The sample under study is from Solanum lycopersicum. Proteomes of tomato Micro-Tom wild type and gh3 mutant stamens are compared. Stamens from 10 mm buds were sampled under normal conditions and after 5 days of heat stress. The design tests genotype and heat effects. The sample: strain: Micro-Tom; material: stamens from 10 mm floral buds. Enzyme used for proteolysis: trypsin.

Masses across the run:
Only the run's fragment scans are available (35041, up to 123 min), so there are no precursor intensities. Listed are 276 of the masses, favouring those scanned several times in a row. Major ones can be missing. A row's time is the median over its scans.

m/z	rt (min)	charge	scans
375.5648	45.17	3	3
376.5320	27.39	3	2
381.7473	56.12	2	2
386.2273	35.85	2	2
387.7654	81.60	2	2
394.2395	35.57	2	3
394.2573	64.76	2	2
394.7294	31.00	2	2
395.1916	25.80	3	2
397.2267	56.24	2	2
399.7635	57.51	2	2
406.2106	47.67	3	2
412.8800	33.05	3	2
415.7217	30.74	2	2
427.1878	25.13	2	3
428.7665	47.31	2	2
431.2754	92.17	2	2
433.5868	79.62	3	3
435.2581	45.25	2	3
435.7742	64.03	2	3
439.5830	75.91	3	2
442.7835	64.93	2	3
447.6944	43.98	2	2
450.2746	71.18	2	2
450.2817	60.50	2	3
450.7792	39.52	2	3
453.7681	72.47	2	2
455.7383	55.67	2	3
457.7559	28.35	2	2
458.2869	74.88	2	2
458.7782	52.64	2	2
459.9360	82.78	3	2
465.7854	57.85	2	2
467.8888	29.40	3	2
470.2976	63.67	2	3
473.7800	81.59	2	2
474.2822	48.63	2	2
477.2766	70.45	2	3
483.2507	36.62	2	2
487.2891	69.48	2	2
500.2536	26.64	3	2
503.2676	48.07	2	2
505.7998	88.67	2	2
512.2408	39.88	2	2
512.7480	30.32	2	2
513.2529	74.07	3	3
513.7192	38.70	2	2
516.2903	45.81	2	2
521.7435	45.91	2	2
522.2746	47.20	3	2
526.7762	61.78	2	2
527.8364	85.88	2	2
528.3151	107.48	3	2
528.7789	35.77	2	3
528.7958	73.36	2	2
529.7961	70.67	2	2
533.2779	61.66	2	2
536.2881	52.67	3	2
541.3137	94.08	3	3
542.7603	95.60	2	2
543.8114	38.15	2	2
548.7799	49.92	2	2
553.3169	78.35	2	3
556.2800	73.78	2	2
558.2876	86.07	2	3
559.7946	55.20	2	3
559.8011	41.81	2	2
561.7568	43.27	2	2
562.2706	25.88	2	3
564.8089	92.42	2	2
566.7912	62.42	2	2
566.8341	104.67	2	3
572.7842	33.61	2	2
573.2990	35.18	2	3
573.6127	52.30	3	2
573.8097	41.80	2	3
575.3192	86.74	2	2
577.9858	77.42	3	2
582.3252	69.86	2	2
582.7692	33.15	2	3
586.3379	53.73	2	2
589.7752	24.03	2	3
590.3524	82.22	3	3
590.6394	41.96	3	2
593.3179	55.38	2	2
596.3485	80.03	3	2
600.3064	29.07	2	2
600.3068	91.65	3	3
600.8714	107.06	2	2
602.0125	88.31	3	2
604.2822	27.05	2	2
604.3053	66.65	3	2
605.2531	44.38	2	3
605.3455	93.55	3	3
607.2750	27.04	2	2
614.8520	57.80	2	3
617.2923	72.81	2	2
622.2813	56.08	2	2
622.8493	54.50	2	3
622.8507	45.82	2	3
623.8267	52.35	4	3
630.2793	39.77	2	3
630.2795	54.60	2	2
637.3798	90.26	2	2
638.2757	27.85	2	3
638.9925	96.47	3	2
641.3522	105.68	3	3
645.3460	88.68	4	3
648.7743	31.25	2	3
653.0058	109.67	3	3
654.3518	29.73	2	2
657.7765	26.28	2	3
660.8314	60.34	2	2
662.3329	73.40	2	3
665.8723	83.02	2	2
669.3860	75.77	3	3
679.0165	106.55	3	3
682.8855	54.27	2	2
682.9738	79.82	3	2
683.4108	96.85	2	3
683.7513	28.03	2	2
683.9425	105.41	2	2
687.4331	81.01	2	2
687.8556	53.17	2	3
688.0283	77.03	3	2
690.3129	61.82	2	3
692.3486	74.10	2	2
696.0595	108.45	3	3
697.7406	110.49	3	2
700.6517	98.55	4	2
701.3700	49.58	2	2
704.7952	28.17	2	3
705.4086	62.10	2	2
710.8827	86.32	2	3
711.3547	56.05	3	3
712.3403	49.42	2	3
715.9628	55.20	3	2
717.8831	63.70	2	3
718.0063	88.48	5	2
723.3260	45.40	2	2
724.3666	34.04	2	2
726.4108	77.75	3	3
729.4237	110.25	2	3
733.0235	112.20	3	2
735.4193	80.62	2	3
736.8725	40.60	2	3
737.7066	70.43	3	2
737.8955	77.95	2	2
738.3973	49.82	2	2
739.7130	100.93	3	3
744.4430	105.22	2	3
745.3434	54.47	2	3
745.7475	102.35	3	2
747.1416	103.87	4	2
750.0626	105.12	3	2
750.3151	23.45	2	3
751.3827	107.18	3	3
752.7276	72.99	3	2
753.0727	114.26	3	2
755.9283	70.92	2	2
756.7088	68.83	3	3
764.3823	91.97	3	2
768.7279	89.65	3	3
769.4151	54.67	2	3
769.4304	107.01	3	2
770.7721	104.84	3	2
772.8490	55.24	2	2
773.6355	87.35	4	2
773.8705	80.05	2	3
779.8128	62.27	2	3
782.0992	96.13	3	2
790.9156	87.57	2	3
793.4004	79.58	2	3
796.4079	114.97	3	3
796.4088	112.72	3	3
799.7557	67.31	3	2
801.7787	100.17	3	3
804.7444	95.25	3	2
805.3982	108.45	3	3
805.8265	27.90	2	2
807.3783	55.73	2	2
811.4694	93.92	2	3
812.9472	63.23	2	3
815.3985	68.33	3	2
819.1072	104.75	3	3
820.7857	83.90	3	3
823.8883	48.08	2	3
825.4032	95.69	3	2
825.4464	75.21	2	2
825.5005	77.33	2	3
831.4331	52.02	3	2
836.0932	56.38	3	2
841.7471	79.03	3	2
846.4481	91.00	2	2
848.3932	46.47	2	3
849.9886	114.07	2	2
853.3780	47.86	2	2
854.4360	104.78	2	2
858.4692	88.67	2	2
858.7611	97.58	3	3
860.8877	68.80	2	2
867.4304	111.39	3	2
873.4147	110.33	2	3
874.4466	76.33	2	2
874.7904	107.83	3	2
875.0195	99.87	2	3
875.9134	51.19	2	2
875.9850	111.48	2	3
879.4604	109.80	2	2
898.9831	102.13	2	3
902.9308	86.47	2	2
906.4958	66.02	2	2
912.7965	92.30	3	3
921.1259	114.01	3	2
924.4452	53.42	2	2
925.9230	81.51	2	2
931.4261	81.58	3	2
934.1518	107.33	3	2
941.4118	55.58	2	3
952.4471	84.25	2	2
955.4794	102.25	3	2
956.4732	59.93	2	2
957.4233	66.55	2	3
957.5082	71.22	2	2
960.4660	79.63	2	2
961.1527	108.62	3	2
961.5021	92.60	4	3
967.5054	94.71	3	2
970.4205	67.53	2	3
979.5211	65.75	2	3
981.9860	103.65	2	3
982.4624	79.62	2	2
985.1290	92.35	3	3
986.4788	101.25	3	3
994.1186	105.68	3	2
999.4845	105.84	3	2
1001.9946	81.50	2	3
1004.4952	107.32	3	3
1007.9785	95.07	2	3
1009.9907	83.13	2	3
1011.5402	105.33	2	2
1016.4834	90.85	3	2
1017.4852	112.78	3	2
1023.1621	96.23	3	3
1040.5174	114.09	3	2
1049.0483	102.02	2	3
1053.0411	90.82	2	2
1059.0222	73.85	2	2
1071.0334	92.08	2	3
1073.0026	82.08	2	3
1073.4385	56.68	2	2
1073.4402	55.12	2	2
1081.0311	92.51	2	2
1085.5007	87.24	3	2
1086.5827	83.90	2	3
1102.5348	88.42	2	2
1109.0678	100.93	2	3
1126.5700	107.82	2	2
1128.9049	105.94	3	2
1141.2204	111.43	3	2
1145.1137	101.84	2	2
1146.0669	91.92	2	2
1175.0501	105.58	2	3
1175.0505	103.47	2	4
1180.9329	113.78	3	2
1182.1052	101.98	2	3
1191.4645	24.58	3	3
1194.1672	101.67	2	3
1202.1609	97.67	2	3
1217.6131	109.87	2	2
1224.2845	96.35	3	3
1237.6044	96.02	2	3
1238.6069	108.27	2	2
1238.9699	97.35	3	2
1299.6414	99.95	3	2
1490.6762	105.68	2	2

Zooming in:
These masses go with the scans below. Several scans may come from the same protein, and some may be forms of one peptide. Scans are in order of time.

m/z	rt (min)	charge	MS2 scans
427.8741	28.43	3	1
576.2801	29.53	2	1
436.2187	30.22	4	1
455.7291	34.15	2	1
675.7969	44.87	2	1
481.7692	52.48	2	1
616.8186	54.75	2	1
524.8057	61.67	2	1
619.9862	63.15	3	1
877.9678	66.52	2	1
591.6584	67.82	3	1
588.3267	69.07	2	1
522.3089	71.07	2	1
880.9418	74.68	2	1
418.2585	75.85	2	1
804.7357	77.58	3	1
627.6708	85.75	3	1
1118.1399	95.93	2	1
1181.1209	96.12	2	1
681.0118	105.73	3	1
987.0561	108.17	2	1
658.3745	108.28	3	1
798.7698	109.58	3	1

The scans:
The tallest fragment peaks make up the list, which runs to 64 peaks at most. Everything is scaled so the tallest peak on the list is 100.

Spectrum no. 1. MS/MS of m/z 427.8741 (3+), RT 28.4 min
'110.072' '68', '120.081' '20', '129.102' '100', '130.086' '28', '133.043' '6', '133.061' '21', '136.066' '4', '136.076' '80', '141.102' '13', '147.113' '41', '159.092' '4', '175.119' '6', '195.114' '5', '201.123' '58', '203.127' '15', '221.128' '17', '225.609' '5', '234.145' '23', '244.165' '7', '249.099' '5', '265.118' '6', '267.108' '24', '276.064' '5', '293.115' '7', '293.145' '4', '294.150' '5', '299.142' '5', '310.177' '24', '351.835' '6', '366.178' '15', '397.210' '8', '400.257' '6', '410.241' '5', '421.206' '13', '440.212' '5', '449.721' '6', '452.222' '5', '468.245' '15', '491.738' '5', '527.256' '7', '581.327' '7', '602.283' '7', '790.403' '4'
Labelled peaks: none
Leading candidate: no peptide assigned

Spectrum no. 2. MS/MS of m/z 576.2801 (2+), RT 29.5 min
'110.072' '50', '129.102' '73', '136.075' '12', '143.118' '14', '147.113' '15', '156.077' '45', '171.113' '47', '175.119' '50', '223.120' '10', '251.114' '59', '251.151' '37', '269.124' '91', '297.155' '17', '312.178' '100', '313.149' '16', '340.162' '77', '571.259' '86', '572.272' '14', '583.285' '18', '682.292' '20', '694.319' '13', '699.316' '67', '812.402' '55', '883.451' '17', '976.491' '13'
Labelled peaks: none
Leading candidate: not identified

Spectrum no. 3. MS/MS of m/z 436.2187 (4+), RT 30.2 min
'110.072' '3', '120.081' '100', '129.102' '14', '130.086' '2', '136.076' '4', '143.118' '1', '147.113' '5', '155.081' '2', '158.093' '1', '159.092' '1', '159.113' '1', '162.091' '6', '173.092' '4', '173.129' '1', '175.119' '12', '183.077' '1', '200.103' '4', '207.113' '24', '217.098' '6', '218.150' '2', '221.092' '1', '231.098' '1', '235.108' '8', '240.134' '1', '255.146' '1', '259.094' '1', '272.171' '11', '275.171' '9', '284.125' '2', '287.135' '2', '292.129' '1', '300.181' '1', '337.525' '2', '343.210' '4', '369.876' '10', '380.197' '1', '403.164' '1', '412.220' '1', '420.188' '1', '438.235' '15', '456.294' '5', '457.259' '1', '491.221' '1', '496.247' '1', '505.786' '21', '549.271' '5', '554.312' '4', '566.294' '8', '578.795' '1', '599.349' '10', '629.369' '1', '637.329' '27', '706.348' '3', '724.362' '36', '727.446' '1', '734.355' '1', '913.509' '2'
Labelled peaks: none
Leading candidate: none found

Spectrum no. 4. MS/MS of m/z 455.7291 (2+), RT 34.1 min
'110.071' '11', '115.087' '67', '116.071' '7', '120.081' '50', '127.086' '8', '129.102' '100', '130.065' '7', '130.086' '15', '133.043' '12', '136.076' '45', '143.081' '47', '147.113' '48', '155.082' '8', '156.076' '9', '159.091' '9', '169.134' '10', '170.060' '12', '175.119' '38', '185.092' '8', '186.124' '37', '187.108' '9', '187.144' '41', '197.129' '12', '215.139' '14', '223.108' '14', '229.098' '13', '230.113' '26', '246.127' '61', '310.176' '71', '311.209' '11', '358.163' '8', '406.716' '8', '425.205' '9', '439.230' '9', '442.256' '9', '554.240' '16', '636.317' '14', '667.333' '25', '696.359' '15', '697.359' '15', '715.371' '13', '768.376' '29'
Labelled peaks: 147.113 -> y1 +K | 310.176 -> y2 +Y | 425.205 -> y3 +D | 554.240 -> y4 +E | 667.333 -> y5 +L | 768.376 -> y6 +T | 143.081 -> b2 +AA | 129.102 -> y1-H2O | 130.086 -> y1-NH3 | 115.087 -> a2 | 358.163 -> int(LED) | 136.076 -> imm(Y)
Leading candidate: AATLEDYK
Confidence in the match: 99%
Source protein: 40S ribosomal protein S15a (LOC101246906, A0A3Q7FVY8)

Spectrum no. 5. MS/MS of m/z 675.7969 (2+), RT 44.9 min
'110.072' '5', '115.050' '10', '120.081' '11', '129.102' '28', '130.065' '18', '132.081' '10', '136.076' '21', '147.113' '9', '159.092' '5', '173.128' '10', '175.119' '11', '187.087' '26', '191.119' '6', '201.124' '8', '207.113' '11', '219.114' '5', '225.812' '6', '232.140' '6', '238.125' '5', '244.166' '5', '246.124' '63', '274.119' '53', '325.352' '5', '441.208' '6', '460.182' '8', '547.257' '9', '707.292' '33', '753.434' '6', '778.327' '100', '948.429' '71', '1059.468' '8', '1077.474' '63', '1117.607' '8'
Labelled peaks: 175.119 -> y1 +R | 232.140 -> y2 +G | 547.257 -> y5 +NSN | 707.292 -> y6 +C[+57.0215] | 778.327 -> y7 +A | 948.429 -> y9 +GI | 1077.474 -> y10 +E | 274.119 -> b2 +SW | 460.182 -> b4 +EG | 1059.468 -> y10-H2O | 246.124 -> a2 | 159.092 -> imm(W)
Leading candidate: SWEGIAC[+57.0215]NSNGR
Confidence in the match: 99%
Source protein: non-specific serine/threonine protein kinase (A0A3Q7F740)

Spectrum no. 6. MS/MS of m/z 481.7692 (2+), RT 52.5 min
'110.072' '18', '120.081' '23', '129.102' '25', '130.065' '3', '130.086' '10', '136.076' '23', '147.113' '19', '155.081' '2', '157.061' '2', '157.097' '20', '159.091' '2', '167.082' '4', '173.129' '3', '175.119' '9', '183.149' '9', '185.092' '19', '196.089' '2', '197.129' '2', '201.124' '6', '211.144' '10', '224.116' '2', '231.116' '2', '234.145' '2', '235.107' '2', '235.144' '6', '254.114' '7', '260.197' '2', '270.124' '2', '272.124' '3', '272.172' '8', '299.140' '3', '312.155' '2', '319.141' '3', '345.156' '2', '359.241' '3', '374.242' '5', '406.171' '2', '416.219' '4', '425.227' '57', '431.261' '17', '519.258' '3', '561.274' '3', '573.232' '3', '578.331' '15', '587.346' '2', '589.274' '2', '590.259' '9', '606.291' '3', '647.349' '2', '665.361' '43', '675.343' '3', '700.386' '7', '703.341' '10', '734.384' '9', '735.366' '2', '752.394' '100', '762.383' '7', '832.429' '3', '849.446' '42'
Labelled peaks: 147.113 -> y1 +K | 260.197 -> y2 +L | 374.242 -> y3 +N | 431.261 -> y4 +G | 578.331 -> y5 +F | 665.361 -> y6 +S | 752.394 -> y7 +S | 849.446 -> y8 +P | 425.227 -> y8^2 | 211.144 -> b2 +IP | 703.341 -> b7 | 129.102 -> y1-H2O | 130.086 -> y1-NH3 | 647.349 -> y6-H2O | 734.384 -> y7-H2O | 735.366 -> y7-NH3 | 416.219 -> y8-H2O^2 | 183.149 -> a2 | 675.343 -> a7 | 157.097 -> int(PS-CO) | 167.082 -> int(PS-H2O) | 185.092 -> int(PS) | 235.107 -> int(SF) | 254.114 -> int(PSS-H2O) | 272.124 -> int(PSS) | 319.141 -> int(FGN) | 406.171 -> int(SFGN) | 590.259 -> int(PSSFGN) | 120.081 -> imm(F)
Leading candidate: IPSSFGNLK
Confidence in the match: 99%
Source protein: non-specific serine/threonine protein kinase (A0A3Q7F740)

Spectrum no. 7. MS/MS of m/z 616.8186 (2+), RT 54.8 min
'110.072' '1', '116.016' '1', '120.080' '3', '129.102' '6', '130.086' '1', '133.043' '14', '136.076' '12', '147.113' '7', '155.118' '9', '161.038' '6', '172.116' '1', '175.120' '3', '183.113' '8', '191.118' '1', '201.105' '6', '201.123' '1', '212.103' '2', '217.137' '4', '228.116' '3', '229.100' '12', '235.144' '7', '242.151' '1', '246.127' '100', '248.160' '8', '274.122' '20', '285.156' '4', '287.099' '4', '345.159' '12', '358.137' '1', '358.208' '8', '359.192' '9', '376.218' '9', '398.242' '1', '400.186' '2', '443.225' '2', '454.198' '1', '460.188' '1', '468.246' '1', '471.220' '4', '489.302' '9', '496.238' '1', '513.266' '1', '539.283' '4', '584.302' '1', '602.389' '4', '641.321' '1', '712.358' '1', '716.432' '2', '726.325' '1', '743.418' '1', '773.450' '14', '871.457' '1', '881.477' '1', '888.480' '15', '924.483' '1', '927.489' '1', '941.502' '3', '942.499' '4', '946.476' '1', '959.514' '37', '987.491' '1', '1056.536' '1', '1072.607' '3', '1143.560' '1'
Labelled peaks: 175.120 -> y1 +R | 888.480 -> y8 | 959.514 -> y9 +A | 1072.607 -> y10 +I | 274.122 -> b2 +C[+57.0215]I | 345.159 -> b3 +A | 871.457 -> y8-NH3 | 941.502 -> y9-H2O | 942.499 -> y9-NH3 | 133.043 -> a1 | 246.127 -> a2
Leading candidate: C[+57.0215]IALLEDSVGR
Confidence in the match: 90%
Source protein: Nucleolar 27S pre-rRNA processing Urb2/Npa2 C-terminal domain-containing protein (LOC101247970, A0A3Q7IIB7)

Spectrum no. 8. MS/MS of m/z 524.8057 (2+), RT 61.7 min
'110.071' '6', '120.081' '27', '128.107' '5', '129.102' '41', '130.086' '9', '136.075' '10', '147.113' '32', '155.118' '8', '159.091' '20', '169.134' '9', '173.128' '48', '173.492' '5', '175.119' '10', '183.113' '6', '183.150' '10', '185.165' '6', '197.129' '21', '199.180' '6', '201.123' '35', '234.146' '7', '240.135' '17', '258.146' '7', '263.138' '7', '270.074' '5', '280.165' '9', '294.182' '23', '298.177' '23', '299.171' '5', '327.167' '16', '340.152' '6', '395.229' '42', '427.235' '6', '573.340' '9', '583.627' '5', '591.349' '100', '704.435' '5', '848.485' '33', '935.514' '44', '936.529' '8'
Labelled peaks: 147.113 -> y1 +K | 294.182 -> y2 +F | 395.229 -> y3 +T | 591.349 -> y5 +PV | 704.435 -> y6 +I | 848.485 -> y8 +GS | 935.514 -> y9 +S | 201.123 -> b2 +LS | 258.146 -> b3 +G | 129.102 -> y1-H2O | 130.086 -> y1-NH3 | 573.340 -> y5-H2O | 183.113 -> b2-H2O | 240.135 -> b3-H2O | 327.167 -> b4-H2O | 173.128 -> a2 | 169.134 -> int(PV-CO) | 197.129 -> int(PV) | 280.165 -> int(SIP-H2O) | 298.177 -> int(SIP) | 120.081 -> imm(F)
Leading candidate: LSGSIPVTFK
Confidence in the match: 99%
Source protein: non-specific serine/threonine protein kinase (A0A3Q7F740)

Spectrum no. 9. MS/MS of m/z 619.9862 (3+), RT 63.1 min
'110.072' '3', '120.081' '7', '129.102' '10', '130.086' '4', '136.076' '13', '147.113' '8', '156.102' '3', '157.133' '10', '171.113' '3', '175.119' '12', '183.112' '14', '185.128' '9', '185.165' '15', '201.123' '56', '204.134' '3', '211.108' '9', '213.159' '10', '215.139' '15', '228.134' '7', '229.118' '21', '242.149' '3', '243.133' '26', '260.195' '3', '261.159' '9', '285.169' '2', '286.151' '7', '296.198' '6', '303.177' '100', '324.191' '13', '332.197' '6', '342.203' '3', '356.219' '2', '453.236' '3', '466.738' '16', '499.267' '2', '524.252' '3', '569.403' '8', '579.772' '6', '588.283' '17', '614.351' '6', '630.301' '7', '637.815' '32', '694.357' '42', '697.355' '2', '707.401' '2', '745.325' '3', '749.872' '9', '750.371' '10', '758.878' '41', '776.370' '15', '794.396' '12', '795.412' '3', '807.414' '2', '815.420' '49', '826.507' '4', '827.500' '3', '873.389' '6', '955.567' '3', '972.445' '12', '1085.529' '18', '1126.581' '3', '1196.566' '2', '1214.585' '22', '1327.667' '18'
Labelled peaks: 175.119 -> y1 +R | 303.177 -> y2 +Q | 776.370 -> y6 | 466.738 -> y7^2 +R | 524.252 -> y8^2 +D | 588.283 -> y9^2 +Q | 637.815 -> y10^2 +V | 694.357 -> y11^2 +L | 758.878 -> y12^2 +E | 815.420 -> y13^2 +I | 229.118 -> b2 +EV | 342.203 -> b3 +I | 285.169 -> y2-H2O | 286.151 -> y2-NH3 | 579.772 -> y9-NH3^2 | 749.872 -> y12-H2O^2 | 750.371 -> y12-NH3^2 | 211.108 -> b2-H2O | 324.191 -> b3-H2O | 453.236 -> b4-H2O | 201.123 -> a2 | 185.165 -> int(VI-CO) | 213.159 -> int(VI) | 215.139 -> int(IE-CO) | 228.134 -> int(VQ) | 243.133 -> int(IE) | 356.219 -> int(IEL) | 120.081 -> imm(F)
Leading candidate: EVIELVQDRPFNDQR
Confidence in the match: 99%
Source protein: UDP-glucose 4,6-dehydratase (LOC101248505, A0A3Q7HSF0)

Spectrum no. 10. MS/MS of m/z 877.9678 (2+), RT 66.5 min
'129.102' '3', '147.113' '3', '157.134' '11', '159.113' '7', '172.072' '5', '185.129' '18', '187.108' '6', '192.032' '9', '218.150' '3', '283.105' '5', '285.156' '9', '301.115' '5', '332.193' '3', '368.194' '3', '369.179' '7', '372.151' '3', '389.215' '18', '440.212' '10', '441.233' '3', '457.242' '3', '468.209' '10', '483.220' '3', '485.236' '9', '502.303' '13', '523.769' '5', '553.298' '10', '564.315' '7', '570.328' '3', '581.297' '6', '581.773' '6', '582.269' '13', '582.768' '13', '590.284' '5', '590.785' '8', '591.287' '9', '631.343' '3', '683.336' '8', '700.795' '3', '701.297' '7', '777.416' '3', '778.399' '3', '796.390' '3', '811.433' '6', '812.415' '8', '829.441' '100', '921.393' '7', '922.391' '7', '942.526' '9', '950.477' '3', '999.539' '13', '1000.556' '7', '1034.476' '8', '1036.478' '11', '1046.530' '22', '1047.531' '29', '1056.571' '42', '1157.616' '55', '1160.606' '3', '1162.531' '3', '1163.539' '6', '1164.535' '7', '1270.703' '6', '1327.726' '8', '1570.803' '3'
Labelled peaks: 147.113 -> y1 +K | 218.150 -> y2 +A | 332.193 -> y3 +N | 389.215 -> y4 +G | 502.303 -> y5 +L | 631.343 -> y6 +E | 829.441 -> y8 +PT | 942.526 -> y9 +I | 999.539 -> y10 +G | 1056.571 -> y11 +G | 1157.616 -> y12 +T | 1270.703 -> y13 +L | 1327.726 -> y14 +G | 1570.803 -> y16 +EN | 185.129 -> b2 +LA | 485.236 -> b5 +ENG | 129.102 -> y1-H2O | 811.433 -> y8-H2O | 812.415 -> y8-NH3 | 468.209 -> b5-NH3 | 581.297 -> b6-NH3 | 796.390 -> b9-NH3 | 157.134 -> a2 | 457.242 -> a5 | 172.072 -> int(NG) | 283.105 -> int(ENG-H2O) | 285.156 -> int(NGL) | 301.115 -> int(ENG) | 372.151 -> int(AENG) | 441.233 -> int(IPTE)
Leading candidate: LAENGLTGGIPTELGNAK
Confidence in the match: 99%
Source protein: non-specific serine/threonine protein kinase (A0A3Q7F740)

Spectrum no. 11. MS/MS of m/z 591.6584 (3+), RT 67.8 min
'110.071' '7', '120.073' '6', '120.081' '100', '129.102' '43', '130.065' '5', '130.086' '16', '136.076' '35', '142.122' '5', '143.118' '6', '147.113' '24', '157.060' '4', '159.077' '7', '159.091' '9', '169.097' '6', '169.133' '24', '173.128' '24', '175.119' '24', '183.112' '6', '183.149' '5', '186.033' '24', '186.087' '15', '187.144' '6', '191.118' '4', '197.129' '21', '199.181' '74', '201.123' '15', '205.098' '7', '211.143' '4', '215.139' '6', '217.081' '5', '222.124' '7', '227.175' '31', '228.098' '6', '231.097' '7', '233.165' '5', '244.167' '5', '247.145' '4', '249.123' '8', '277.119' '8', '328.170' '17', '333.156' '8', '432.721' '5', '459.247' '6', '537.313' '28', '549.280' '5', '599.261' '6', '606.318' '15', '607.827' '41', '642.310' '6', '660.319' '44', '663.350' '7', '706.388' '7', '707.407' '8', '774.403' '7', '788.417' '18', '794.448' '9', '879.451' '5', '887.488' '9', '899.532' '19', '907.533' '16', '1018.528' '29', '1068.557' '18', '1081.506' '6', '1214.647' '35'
Labelled peaks: 147.113 -> y1 +K | 660.319 -> y6 | 788.417 -> y7 +K | 887.488 -> y8 +V | 1018.528 -> y9 +M | 1214.647 -> y11 +PV | 607.827 -> y11^2 | 227.175 -> b2 +LL | 129.102 -> y1-H2O | 130.086 -> y1-NH3 | 642.310 -> y6-H2O | 663.350 -> y12-NH3^2 | 199.181 -> a2 | 169.133 -> int(PV-CO) | 186.087 -> int(GQ) | 197.129 -> int(PV) | 205.098 -> int(FG) | 217.081 -> int(SE) | 328.170 -> int(PVM) | 333.156 -> int(FGQ) | 120.081 -> imm(F)
Leading candidate: LLFGQPVMVKPSEAEK
Confidence in the match: 90%
Source protein: RRM domain-containing protein (LOC101259103, A0A3Q7IPR4)

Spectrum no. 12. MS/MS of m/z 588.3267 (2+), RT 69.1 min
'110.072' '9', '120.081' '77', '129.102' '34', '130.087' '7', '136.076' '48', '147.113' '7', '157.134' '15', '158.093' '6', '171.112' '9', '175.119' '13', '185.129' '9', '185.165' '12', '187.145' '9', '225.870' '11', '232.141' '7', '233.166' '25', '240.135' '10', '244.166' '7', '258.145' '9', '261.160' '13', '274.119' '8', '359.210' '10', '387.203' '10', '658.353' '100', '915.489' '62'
Labelled peaks: 175.119 -> y1 +R | 232.141 -> y2 +G | 658.353 -> y6 | 915.489 -> y9 +GSI | 261.160 -> b2 +LF | 158.093 -> y1-NH3 | 387.203 -> b4-H2O | 233.166 -> a2 | 171.112 -> int(IG) | 240.135 -> int(GSI-H2O) | 258.145 -> int(GSI) | 120.081 -> imm(F)
Leading candidate: LFGSIPESIGR
Confidence in the match: 75%
Source protein: non-specific serine/threonine protein kinase (A0A3Q7F740), if the peptide is right

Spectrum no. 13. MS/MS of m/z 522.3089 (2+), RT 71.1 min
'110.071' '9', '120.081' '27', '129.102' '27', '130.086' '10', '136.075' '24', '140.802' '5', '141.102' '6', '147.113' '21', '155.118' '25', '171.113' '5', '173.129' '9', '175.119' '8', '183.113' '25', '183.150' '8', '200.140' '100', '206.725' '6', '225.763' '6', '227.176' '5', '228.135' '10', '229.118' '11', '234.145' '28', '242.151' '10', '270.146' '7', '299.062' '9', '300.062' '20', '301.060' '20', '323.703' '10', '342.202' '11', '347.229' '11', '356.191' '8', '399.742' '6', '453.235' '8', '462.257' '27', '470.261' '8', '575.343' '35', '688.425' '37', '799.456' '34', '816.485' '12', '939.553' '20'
Labelled peaks: 147.113 -> y1 +K | 234.145 -> y2 +S | 347.229 -> y3 +L | 462.257 -> y4 +D | 575.343 -> y5 +L | 688.425 -> y6 +I | 816.485 -> y7 +Q | 228.135 -> b2 +NL | 356.191 -> b3 +Q | 129.102 -> y1-H2O | 130.086 -> y1-NH3 | 799.456 -> y7-NH3 | 399.742 -> y7-H2O^2 | 200.140 -> a2 | 227.176 -> int(IL) | 229.118 -> int(LD) | 242.151 -> int(LQ) | 342.202 -> int(ILD) | 470.261 -> int(QILD)
Leading candidate: NLQILDLSK
Confidence in the match: 99%
Source protein: non-specific serine/threonine protein kinase (A0A3Q7F740)

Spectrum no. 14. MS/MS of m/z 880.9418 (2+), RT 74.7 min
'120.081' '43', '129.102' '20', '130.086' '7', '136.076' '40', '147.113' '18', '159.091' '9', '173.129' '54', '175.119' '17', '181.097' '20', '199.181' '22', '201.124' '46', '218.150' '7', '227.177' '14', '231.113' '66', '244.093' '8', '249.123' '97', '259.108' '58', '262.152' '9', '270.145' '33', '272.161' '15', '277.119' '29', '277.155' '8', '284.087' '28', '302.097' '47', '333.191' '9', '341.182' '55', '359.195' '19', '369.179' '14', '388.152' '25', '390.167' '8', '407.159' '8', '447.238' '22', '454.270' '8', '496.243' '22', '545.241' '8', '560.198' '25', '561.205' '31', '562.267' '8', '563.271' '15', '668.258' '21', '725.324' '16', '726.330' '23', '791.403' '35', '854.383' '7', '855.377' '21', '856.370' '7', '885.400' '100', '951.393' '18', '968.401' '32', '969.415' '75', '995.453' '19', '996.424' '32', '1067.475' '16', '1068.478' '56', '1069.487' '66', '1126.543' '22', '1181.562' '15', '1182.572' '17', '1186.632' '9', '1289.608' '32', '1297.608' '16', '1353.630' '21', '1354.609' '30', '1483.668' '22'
Labelled peaks: 147.113 -> y1 +K | 218.150 -> y2 +A | 496.243 -> y4 +YD | 885.400 -> y7 +PYE | 1126.543 -> y9 +LQ | 1289.608 -> y10 +Y | 201.124 -> b2 +SI | 359.195 -> b4 +SA | 129.102 -> y1-H2O | 130.086 -> y1-NH3 | 995.453 -> y8-H2O | 996.424 -> y8-NH3 | 270.145 -> b3-H2O | 341.182 -> b4-H2O | 454.270 -> b5-H2O | 173.129 -> a2 | 272.161 -> int(ISA) | 390.167 -> int(PYE) | 668.258 -> int(PYEYD) | 136.076 -> imm(Y)
Leading candidate: SISAIYLQPYEYDAK
Confidence in the match: 99%
Source protein: RRM domain-containing protein (LOC101259103, A0A3Q7IPR4)

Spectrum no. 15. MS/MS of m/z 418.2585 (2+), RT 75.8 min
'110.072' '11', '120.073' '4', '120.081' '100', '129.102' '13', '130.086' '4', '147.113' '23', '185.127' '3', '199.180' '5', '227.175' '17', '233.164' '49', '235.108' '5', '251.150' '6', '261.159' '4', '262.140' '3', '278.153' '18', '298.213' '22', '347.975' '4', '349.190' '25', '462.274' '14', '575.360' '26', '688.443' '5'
Labelled peaks: 147.113 -> y1 +K | 278.153 -> y2 +M | 349.190 -> y3 +A | 462.274 -> y4 +L | 575.360 -> y5 +I | 688.443 -> y6 +I | 261.159 -> b2 +FI | 129.102 -> y1-H2O | 130.086 -> y1-NH3 | 233.164 -> a2 | 185.127 -> int(LA) | 199.180 -> int(II-CO) | 227.175 -> int(II) | 298.213 -> int(ILA) | 120.081 -> imm(F)
Leading candidate: FIILAMK
Confidence in the match: 99%
Source protein: UDP-glucose 4,6-dehydratase (LOC101248505, A0A3Q7HSF0)

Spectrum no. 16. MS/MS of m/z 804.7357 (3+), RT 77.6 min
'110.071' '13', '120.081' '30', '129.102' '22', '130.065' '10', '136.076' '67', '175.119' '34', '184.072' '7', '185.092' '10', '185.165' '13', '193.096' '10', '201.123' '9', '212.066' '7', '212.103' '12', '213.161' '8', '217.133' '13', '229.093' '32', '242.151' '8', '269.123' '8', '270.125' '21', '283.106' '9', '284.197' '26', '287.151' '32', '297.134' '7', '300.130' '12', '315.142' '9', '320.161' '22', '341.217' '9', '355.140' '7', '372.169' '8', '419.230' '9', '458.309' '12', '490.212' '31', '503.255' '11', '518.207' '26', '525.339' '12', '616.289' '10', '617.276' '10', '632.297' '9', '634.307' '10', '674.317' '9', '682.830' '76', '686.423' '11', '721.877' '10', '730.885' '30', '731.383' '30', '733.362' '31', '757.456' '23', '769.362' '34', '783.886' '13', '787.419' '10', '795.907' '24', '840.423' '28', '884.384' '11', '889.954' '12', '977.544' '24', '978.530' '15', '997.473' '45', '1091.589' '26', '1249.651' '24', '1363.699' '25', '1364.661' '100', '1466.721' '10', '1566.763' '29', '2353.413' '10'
Labelled peaks: 175.119 -> y1 +R | 503.255 -> y4 +EAQ | 632.297 -> y5 +E | 769.362 -> y6 +H | 884.384 -> y7 +D | 997.473 -> y8 +L | 1364.661 -> y12 | 682.830 -> y12^2 | 1566.763 -> y14 +TT | 783.886 -> y14^2 | 840.423 -> y15^2 +I | 889.954 -> y16^2 +V | 315.142 -> b2 +QW | 372.169 -> b3 +G | 634.307 -> b5 +YV | 733.362 -> b6 +V | 674.317 -> y12-NH3^2 | 297.134 -> b2-H2O | 355.140 -> b3-NH3 | 518.207 -> b4-NH3 | 616.289 -> b5-H2O | 617.276 -> b5-NH3 | 287.151 -> a2 | 185.165 -> int(VI-CO) | 212.103 -> int(PN) | 213.161 -> int(VI) | 269.123 -> int(PNG) | 320.161 -> int(GYV) | 419.230 -> int(GYVV) | 110.071 -> imm(H) | 136.076 -> imm(Y)
Leading candidate: QWGYVVITTPNGVLDHEEAQR
Confidence in the match: 99%
Source protein: 40S ribosomal protein S15a (LOC101246906, A0A3Q7FVY8)
Probably mixed in: FPNGTNGYALDVLAR (2+, m/z 804.41): 458.309 -> y4 | 686.423 -> y6 | 757.456 -> y7 | 977.544 -> y9 | 1091.589 -> y10 | 1249.651 -> y12 | 1363.699 -> y13

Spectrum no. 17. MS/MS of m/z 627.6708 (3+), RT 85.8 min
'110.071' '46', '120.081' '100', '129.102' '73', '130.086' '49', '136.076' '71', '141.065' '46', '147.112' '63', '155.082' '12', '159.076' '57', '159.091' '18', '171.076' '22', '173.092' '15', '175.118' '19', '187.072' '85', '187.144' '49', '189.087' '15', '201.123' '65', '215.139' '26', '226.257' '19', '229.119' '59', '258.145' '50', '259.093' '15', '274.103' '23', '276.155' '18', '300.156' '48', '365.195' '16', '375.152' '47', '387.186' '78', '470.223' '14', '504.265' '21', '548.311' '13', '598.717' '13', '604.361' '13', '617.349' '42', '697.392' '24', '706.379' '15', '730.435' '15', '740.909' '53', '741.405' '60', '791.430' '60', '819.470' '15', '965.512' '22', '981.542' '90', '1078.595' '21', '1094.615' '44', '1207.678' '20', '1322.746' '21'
Labelled peaks: 147.112 -> y1 +K | 276.155 -> y2 +E | 504.265 -> y4 +VE | 617.349 -> y5 +L | 730.435 -> y6 +L | 981.542 -> y8 +NH | 1094.615 -> y9 +I | 604.361 -> y10^2 +L | 1322.746 -> y11 +D | 697.392 -> y12^2 +A | 740.909 -> y13^2 +S | 791.430 -> y14^2 +T | 187.072 -> b2 +AD | 300.156 -> b3 +I | 129.102 -> y1-H2O | 130.086 -> y1-NH3 | 258.145 -> y2-H2O | 387.186 -> y3-H2O | 470.223 -> b5-H2O | 159.076 -> a2 | 171.076 -> int(TS-H2O) | 187.144 -> int(IT-CO) | 189.087 -> int(TS) | 201.123 -> int(DI-CO) | 215.139 -> int(IT) | 229.119 -> int(DI) | 259.093 -> int(EE) | 274.103 -> int(SAD) | 365.195 -> int(INH) | 375.152 -> int(TSAD) | 110.071 -> imm(H) | 741.405 -> y13^2 iso1
Leading candidate: ADITSADLINHLLVEEK
Confidence in the match: 99%
Source protein: UDP-glucose 4,6-dehydratase (LOC101248505, A0A3Q7HSF0)

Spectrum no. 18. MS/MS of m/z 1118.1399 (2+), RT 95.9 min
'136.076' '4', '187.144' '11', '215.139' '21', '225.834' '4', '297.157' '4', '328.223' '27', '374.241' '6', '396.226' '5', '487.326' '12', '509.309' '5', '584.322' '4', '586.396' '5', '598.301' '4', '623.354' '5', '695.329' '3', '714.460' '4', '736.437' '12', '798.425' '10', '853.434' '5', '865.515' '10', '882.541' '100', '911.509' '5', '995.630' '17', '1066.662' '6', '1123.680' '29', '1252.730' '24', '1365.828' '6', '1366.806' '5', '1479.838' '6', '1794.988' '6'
Labelled peaks: 374.241 -> y3 +NLK | 487.326 -> y4 +L | 586.396 -> y5 +V | 714.460 -> y6 +Q | 882.541 -> y8 +PA | 995.630 -> y9 +I | 1066.662 -> y10 +A | 1123.680 -> y11 +G | 1252.730 -> y12 +E | 1365.828 -> y13 +L | 1479.838 -> y14 +N | 1794.988 -> y17 +SNN | 215.139 -> b2 +TI | 328.223 -> b3 +L | 865.515 -> y8-NH3 | 853.434 -> b8-NH3 | 187.144 -> a2 | 297.157 -> int(PAQ) | 396.226 -> int(PAQV) | 509.309 -> int(PAQVL) | 623.354 -> int(PAQVLN)
Leading candidate: TILLSNNNLEGAIPAQVLNLK
Confidence in the match: 99%
Source protein: non-specific serine/threonine protein kinase (A0A3Q7F740)

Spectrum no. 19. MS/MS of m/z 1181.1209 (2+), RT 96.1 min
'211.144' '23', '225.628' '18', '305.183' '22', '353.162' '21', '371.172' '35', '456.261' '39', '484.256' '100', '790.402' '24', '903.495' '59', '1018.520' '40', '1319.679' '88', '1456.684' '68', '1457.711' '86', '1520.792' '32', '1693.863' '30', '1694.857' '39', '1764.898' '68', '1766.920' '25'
Labelled peaks: 305.183 -> y3 +TGK | 790.402 -> y8 | 903.495 -> y9 +L | 1018.520 -> y10 +D | 1319.679 -> y13 +STL | 1693.863 -> y17 | 1764.898 -> y18 +A | 211.144 -> b2 +LP | 484.256 -> b4 +SW | 456.261 -> a4 | 353.162 -> int(PSW-H2O) | 371.172 -> int(PSW) | 1694.857 -> y17 iso1
Leading candidate: LPSWLASSSLSTLDLSNNGLTGK
Confidence in the match: 90%
Source protein: non-specific serine/threonine protein kinase (A0A3Q7F740)

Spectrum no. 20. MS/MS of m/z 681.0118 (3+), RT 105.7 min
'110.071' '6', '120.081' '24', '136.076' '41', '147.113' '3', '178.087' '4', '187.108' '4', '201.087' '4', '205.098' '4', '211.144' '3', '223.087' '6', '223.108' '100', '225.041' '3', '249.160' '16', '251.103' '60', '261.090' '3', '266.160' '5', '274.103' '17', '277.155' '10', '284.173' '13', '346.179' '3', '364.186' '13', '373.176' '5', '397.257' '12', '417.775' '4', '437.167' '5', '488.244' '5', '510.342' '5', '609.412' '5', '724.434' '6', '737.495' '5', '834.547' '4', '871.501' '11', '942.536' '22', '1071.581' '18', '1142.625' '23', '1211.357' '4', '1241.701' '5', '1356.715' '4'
Labelled peaks: 147.113 -> y1 +K | 284.173 -> y2 +H | 397.257 -> y3 +L | 510.342 -> y4 +I | 609.412 -> y5 +V | 724.434 -> y6 +D | 871.501 -> y7 +F | 942.536 -> y8 +A | 1071.581 -> y9 +E | 1142.625 -> y10 +A | 1241.701 -> y11 +V | 1356.715 -> y12 +D | 251.103 -> b2 +SY | 364.186 -> b3 +L | 266.160 -> y2-H2O | 346.179 -> b3-H2O | 223.108 -> a2 | 201.087 -> int(AE) | 249.160 -> int(YL-CO) | 274.103 -> int(SAD) | 277.155 -> int(YL) | 437.167 -> int(YSAD) | 110.071 -> imm(H) | 120.081 -> imm(F) | 136.076 -> imm(Y)
Leading candidate: SYLYSADVAEAFDVILHK
Confidence in the match: 99%
Source protein: UDP-glucose 4,6-dehydratase (LOC101248505, A0A3Q7HSF0)

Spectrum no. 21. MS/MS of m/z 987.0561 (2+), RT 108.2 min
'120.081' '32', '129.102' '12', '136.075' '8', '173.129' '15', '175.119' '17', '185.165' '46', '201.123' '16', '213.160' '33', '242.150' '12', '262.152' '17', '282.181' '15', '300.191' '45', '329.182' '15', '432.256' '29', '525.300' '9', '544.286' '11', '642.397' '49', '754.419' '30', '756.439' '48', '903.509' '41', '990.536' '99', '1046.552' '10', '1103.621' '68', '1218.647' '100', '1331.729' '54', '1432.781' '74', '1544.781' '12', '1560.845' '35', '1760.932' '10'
Labelled peaks: 175.119 -> y1 +R | 262.152 -> y2 +S | 432.256 -> y4 +GL | 642.397 -> y6 +PL | 756.439 -> y7 +N | 903.509 -> y8 +F | 990.536 -> y9 +S | 1103.621 -> y10 +L | 1218.647 -> y11 +D | 1432.781 -> y13 +TL | 1560.845 -> y14 +Q | 1760.932 -> y16 +SL | 213.160 -> b2 +LV | 300.191 -> b3 +S | 1331.729 -> b12 | 282.181 -> b3-H2O | 185.165 -> a2 | 173.129 -> int(SL-CO) | 201.123 -> int(SL) | 242.150 -> int(LQ) | 329.182 -> int(SLQ) | 120.081 -> imm(F)
Leading candidate: LVSLQTLDLSFNPLGLSR
Confidence in the match: 99%
Source protein: non-specific serine/threonine protein kinase (A0A3Q7F740)

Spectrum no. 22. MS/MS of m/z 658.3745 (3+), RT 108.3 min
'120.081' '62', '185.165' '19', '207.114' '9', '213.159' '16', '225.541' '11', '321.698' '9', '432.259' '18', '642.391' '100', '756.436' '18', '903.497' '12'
The same neutral mass as scan 21, at another charge and at about the same time. The peaks in common include that scan's b2, y4, y7 and y8.
Labelled peaks: 432.259 -> y4 | 321.698 -> y6^2 +PL | 756.436 -> y7 +N | 903.497 -> y8 +F | 213.159 -> b2 +LV | 642.391 -> b6 | 185.165 -> a2 | 120.081 -> imm(F)
Leading candidate: LVSLQTLDLSFNPLGLSR
Confidence in the match: 90%
Source protein: non-specific serine/threonine protein kinase (A0A3Q7F740)

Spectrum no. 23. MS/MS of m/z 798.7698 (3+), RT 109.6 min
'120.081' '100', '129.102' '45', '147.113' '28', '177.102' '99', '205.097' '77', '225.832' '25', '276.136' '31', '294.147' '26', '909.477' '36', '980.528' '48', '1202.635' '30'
Labelled peaks: 147.113 -> y1 +K | 294.147 -> y2 +M[+15.9949] | 909.477 -> y7 | 980.528 -> y8 +A | 205.097 -> b2 +GF | 276.136 -> b3 +A | 129.102 -> y1-H2O | 177.102 -> a2 | 120.081 -> imm(F)
Leading candidate: GFASAELKPVSNVIANFLQIM[+15.9949]K as its M+1 isotope
Confidence in the match: 90%
Source protein: 40S ribosomal protein S15a (LOC101246906, A0A3Q7FVY8)

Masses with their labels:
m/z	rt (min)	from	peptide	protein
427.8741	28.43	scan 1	unlabelled	-
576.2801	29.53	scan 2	unlabelled	-
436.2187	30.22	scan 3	unlabelled	-
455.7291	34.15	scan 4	AATLEDYK	40S ribosomal protein S15a (A0A3Q7FVY8)
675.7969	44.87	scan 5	SWEGIAC[+57.0215]NSNGR	non-specific serine/threonine protein kinase (A0A3Q7F740)
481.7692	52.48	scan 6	IPSSFGNLK	non-specific serine/threonine protein kinase (A0A3Q7F740)
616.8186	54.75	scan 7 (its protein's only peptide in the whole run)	C[+57.0215]IALLEDSVGR	Nucleolar 27S pre-rRNA processing Urb2/Npa2 C-terminal domain-containing protein (A0A3Q7IIB7) (rests on one peptide)
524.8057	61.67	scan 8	LSGSIPVTFK	non-specific serine/threonine protein kinase (A0A3Q7F740)
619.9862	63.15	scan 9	EVIELVQDRPFNDQR	UDP-glucose 4,6-dehydratase (A0A3Q7HSF0)
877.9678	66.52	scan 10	LAENGLTGGIPTELGNAK	non-specific serine/threonine protein kinase (A0A3Q7F740)
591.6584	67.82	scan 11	LLFGQPVMVKPSEAEK	RRM domain-containing protein (A0A3Q7IPR4)
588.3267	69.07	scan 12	LFGSIPESIGR (uncertain)	non-specific serine/threonine protein kinase (A0A3Q7F740), if the peptide is right
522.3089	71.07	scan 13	NLQILDLSK	non-specific serine/threonine protein kinase (A0A3Q7F740)
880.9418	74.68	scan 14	SISAIYLQPYEYDAK	RRM domain-containing protein (A0A3Q7IPR4)
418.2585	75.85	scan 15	FIILAMK	UDP-glucose 4,6-dehydratase (A0A3Q7HSF0)
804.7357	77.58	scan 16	QWGYVVITTPNGVLDHEEAQR	40S ribosomal protein S15a (A0A3Q7FVY8)
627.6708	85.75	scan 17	ADITSADLINHLLVEEK	UDP-glucose 4,6-dehydratase (A0A3Q7HSF0)
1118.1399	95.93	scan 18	TILLSNNNLEGAIPAQVLNLK	non-specific serine/threonine protein kinase (A0A3Q7F740)
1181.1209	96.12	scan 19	LPSWLASSSLSTLDLSNNGLTGK	non-specific serine/threonine protein kinase (A0A3Q7F740)
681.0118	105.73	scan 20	SYLYSADVAEAFDVILHK	UDP-glucose 4,6-dehydratase (A0A3Q7HSF0)
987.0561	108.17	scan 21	LVSLQTLDLSFNPLGLSR	non-specific serine/threonine protein kinase (A0A3Q7F740)
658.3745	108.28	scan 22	LVSLQTLDLSFNPLGLSR	non-specific serine/threonine protein kinase (A0A3Q7F740)
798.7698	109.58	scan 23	GFASAELKPVSNVIANFLQIM[+15.9949]K as its M+1 isotope	40S ribosomal protein S15a (A0A3Q7FVY8)

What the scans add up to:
- Scans 4, 16 and 23: 3 peptides of 40S ribosomal protein S15a (LOC101246906, A0A3Q7FVY8). These scans cover residues 20-41, 82-89 and 97-117 of its 129 residues.
- Scans 5, 6, 8, 10, 13, 18, 19, 21 and 22: 8 peptides of non-specific serine/threonine protein kinase (A0A3Q7F740). These scans cover residues 65-76, 146-155, 343-360, 374-391, 415-437, 557-574 and 578-598 of its 643 residues. Scan 12 may belong here too.
- Scans 9, 15, 17 and 20: 4 peptides of UDP-glucose 4,6-dehydratase (LOC101248505, A0A3Q7HSF0). These scans cover residues 68-84, 207-213, 228-245 and 279-293 of its 651 residues.
- Scans 11 and 14: 2 peptides of RRM domain-containing protein (LOC101259103, A0A3Q7IPR4). These scans cover residues 272-287 and 557-571 of its 576 residues.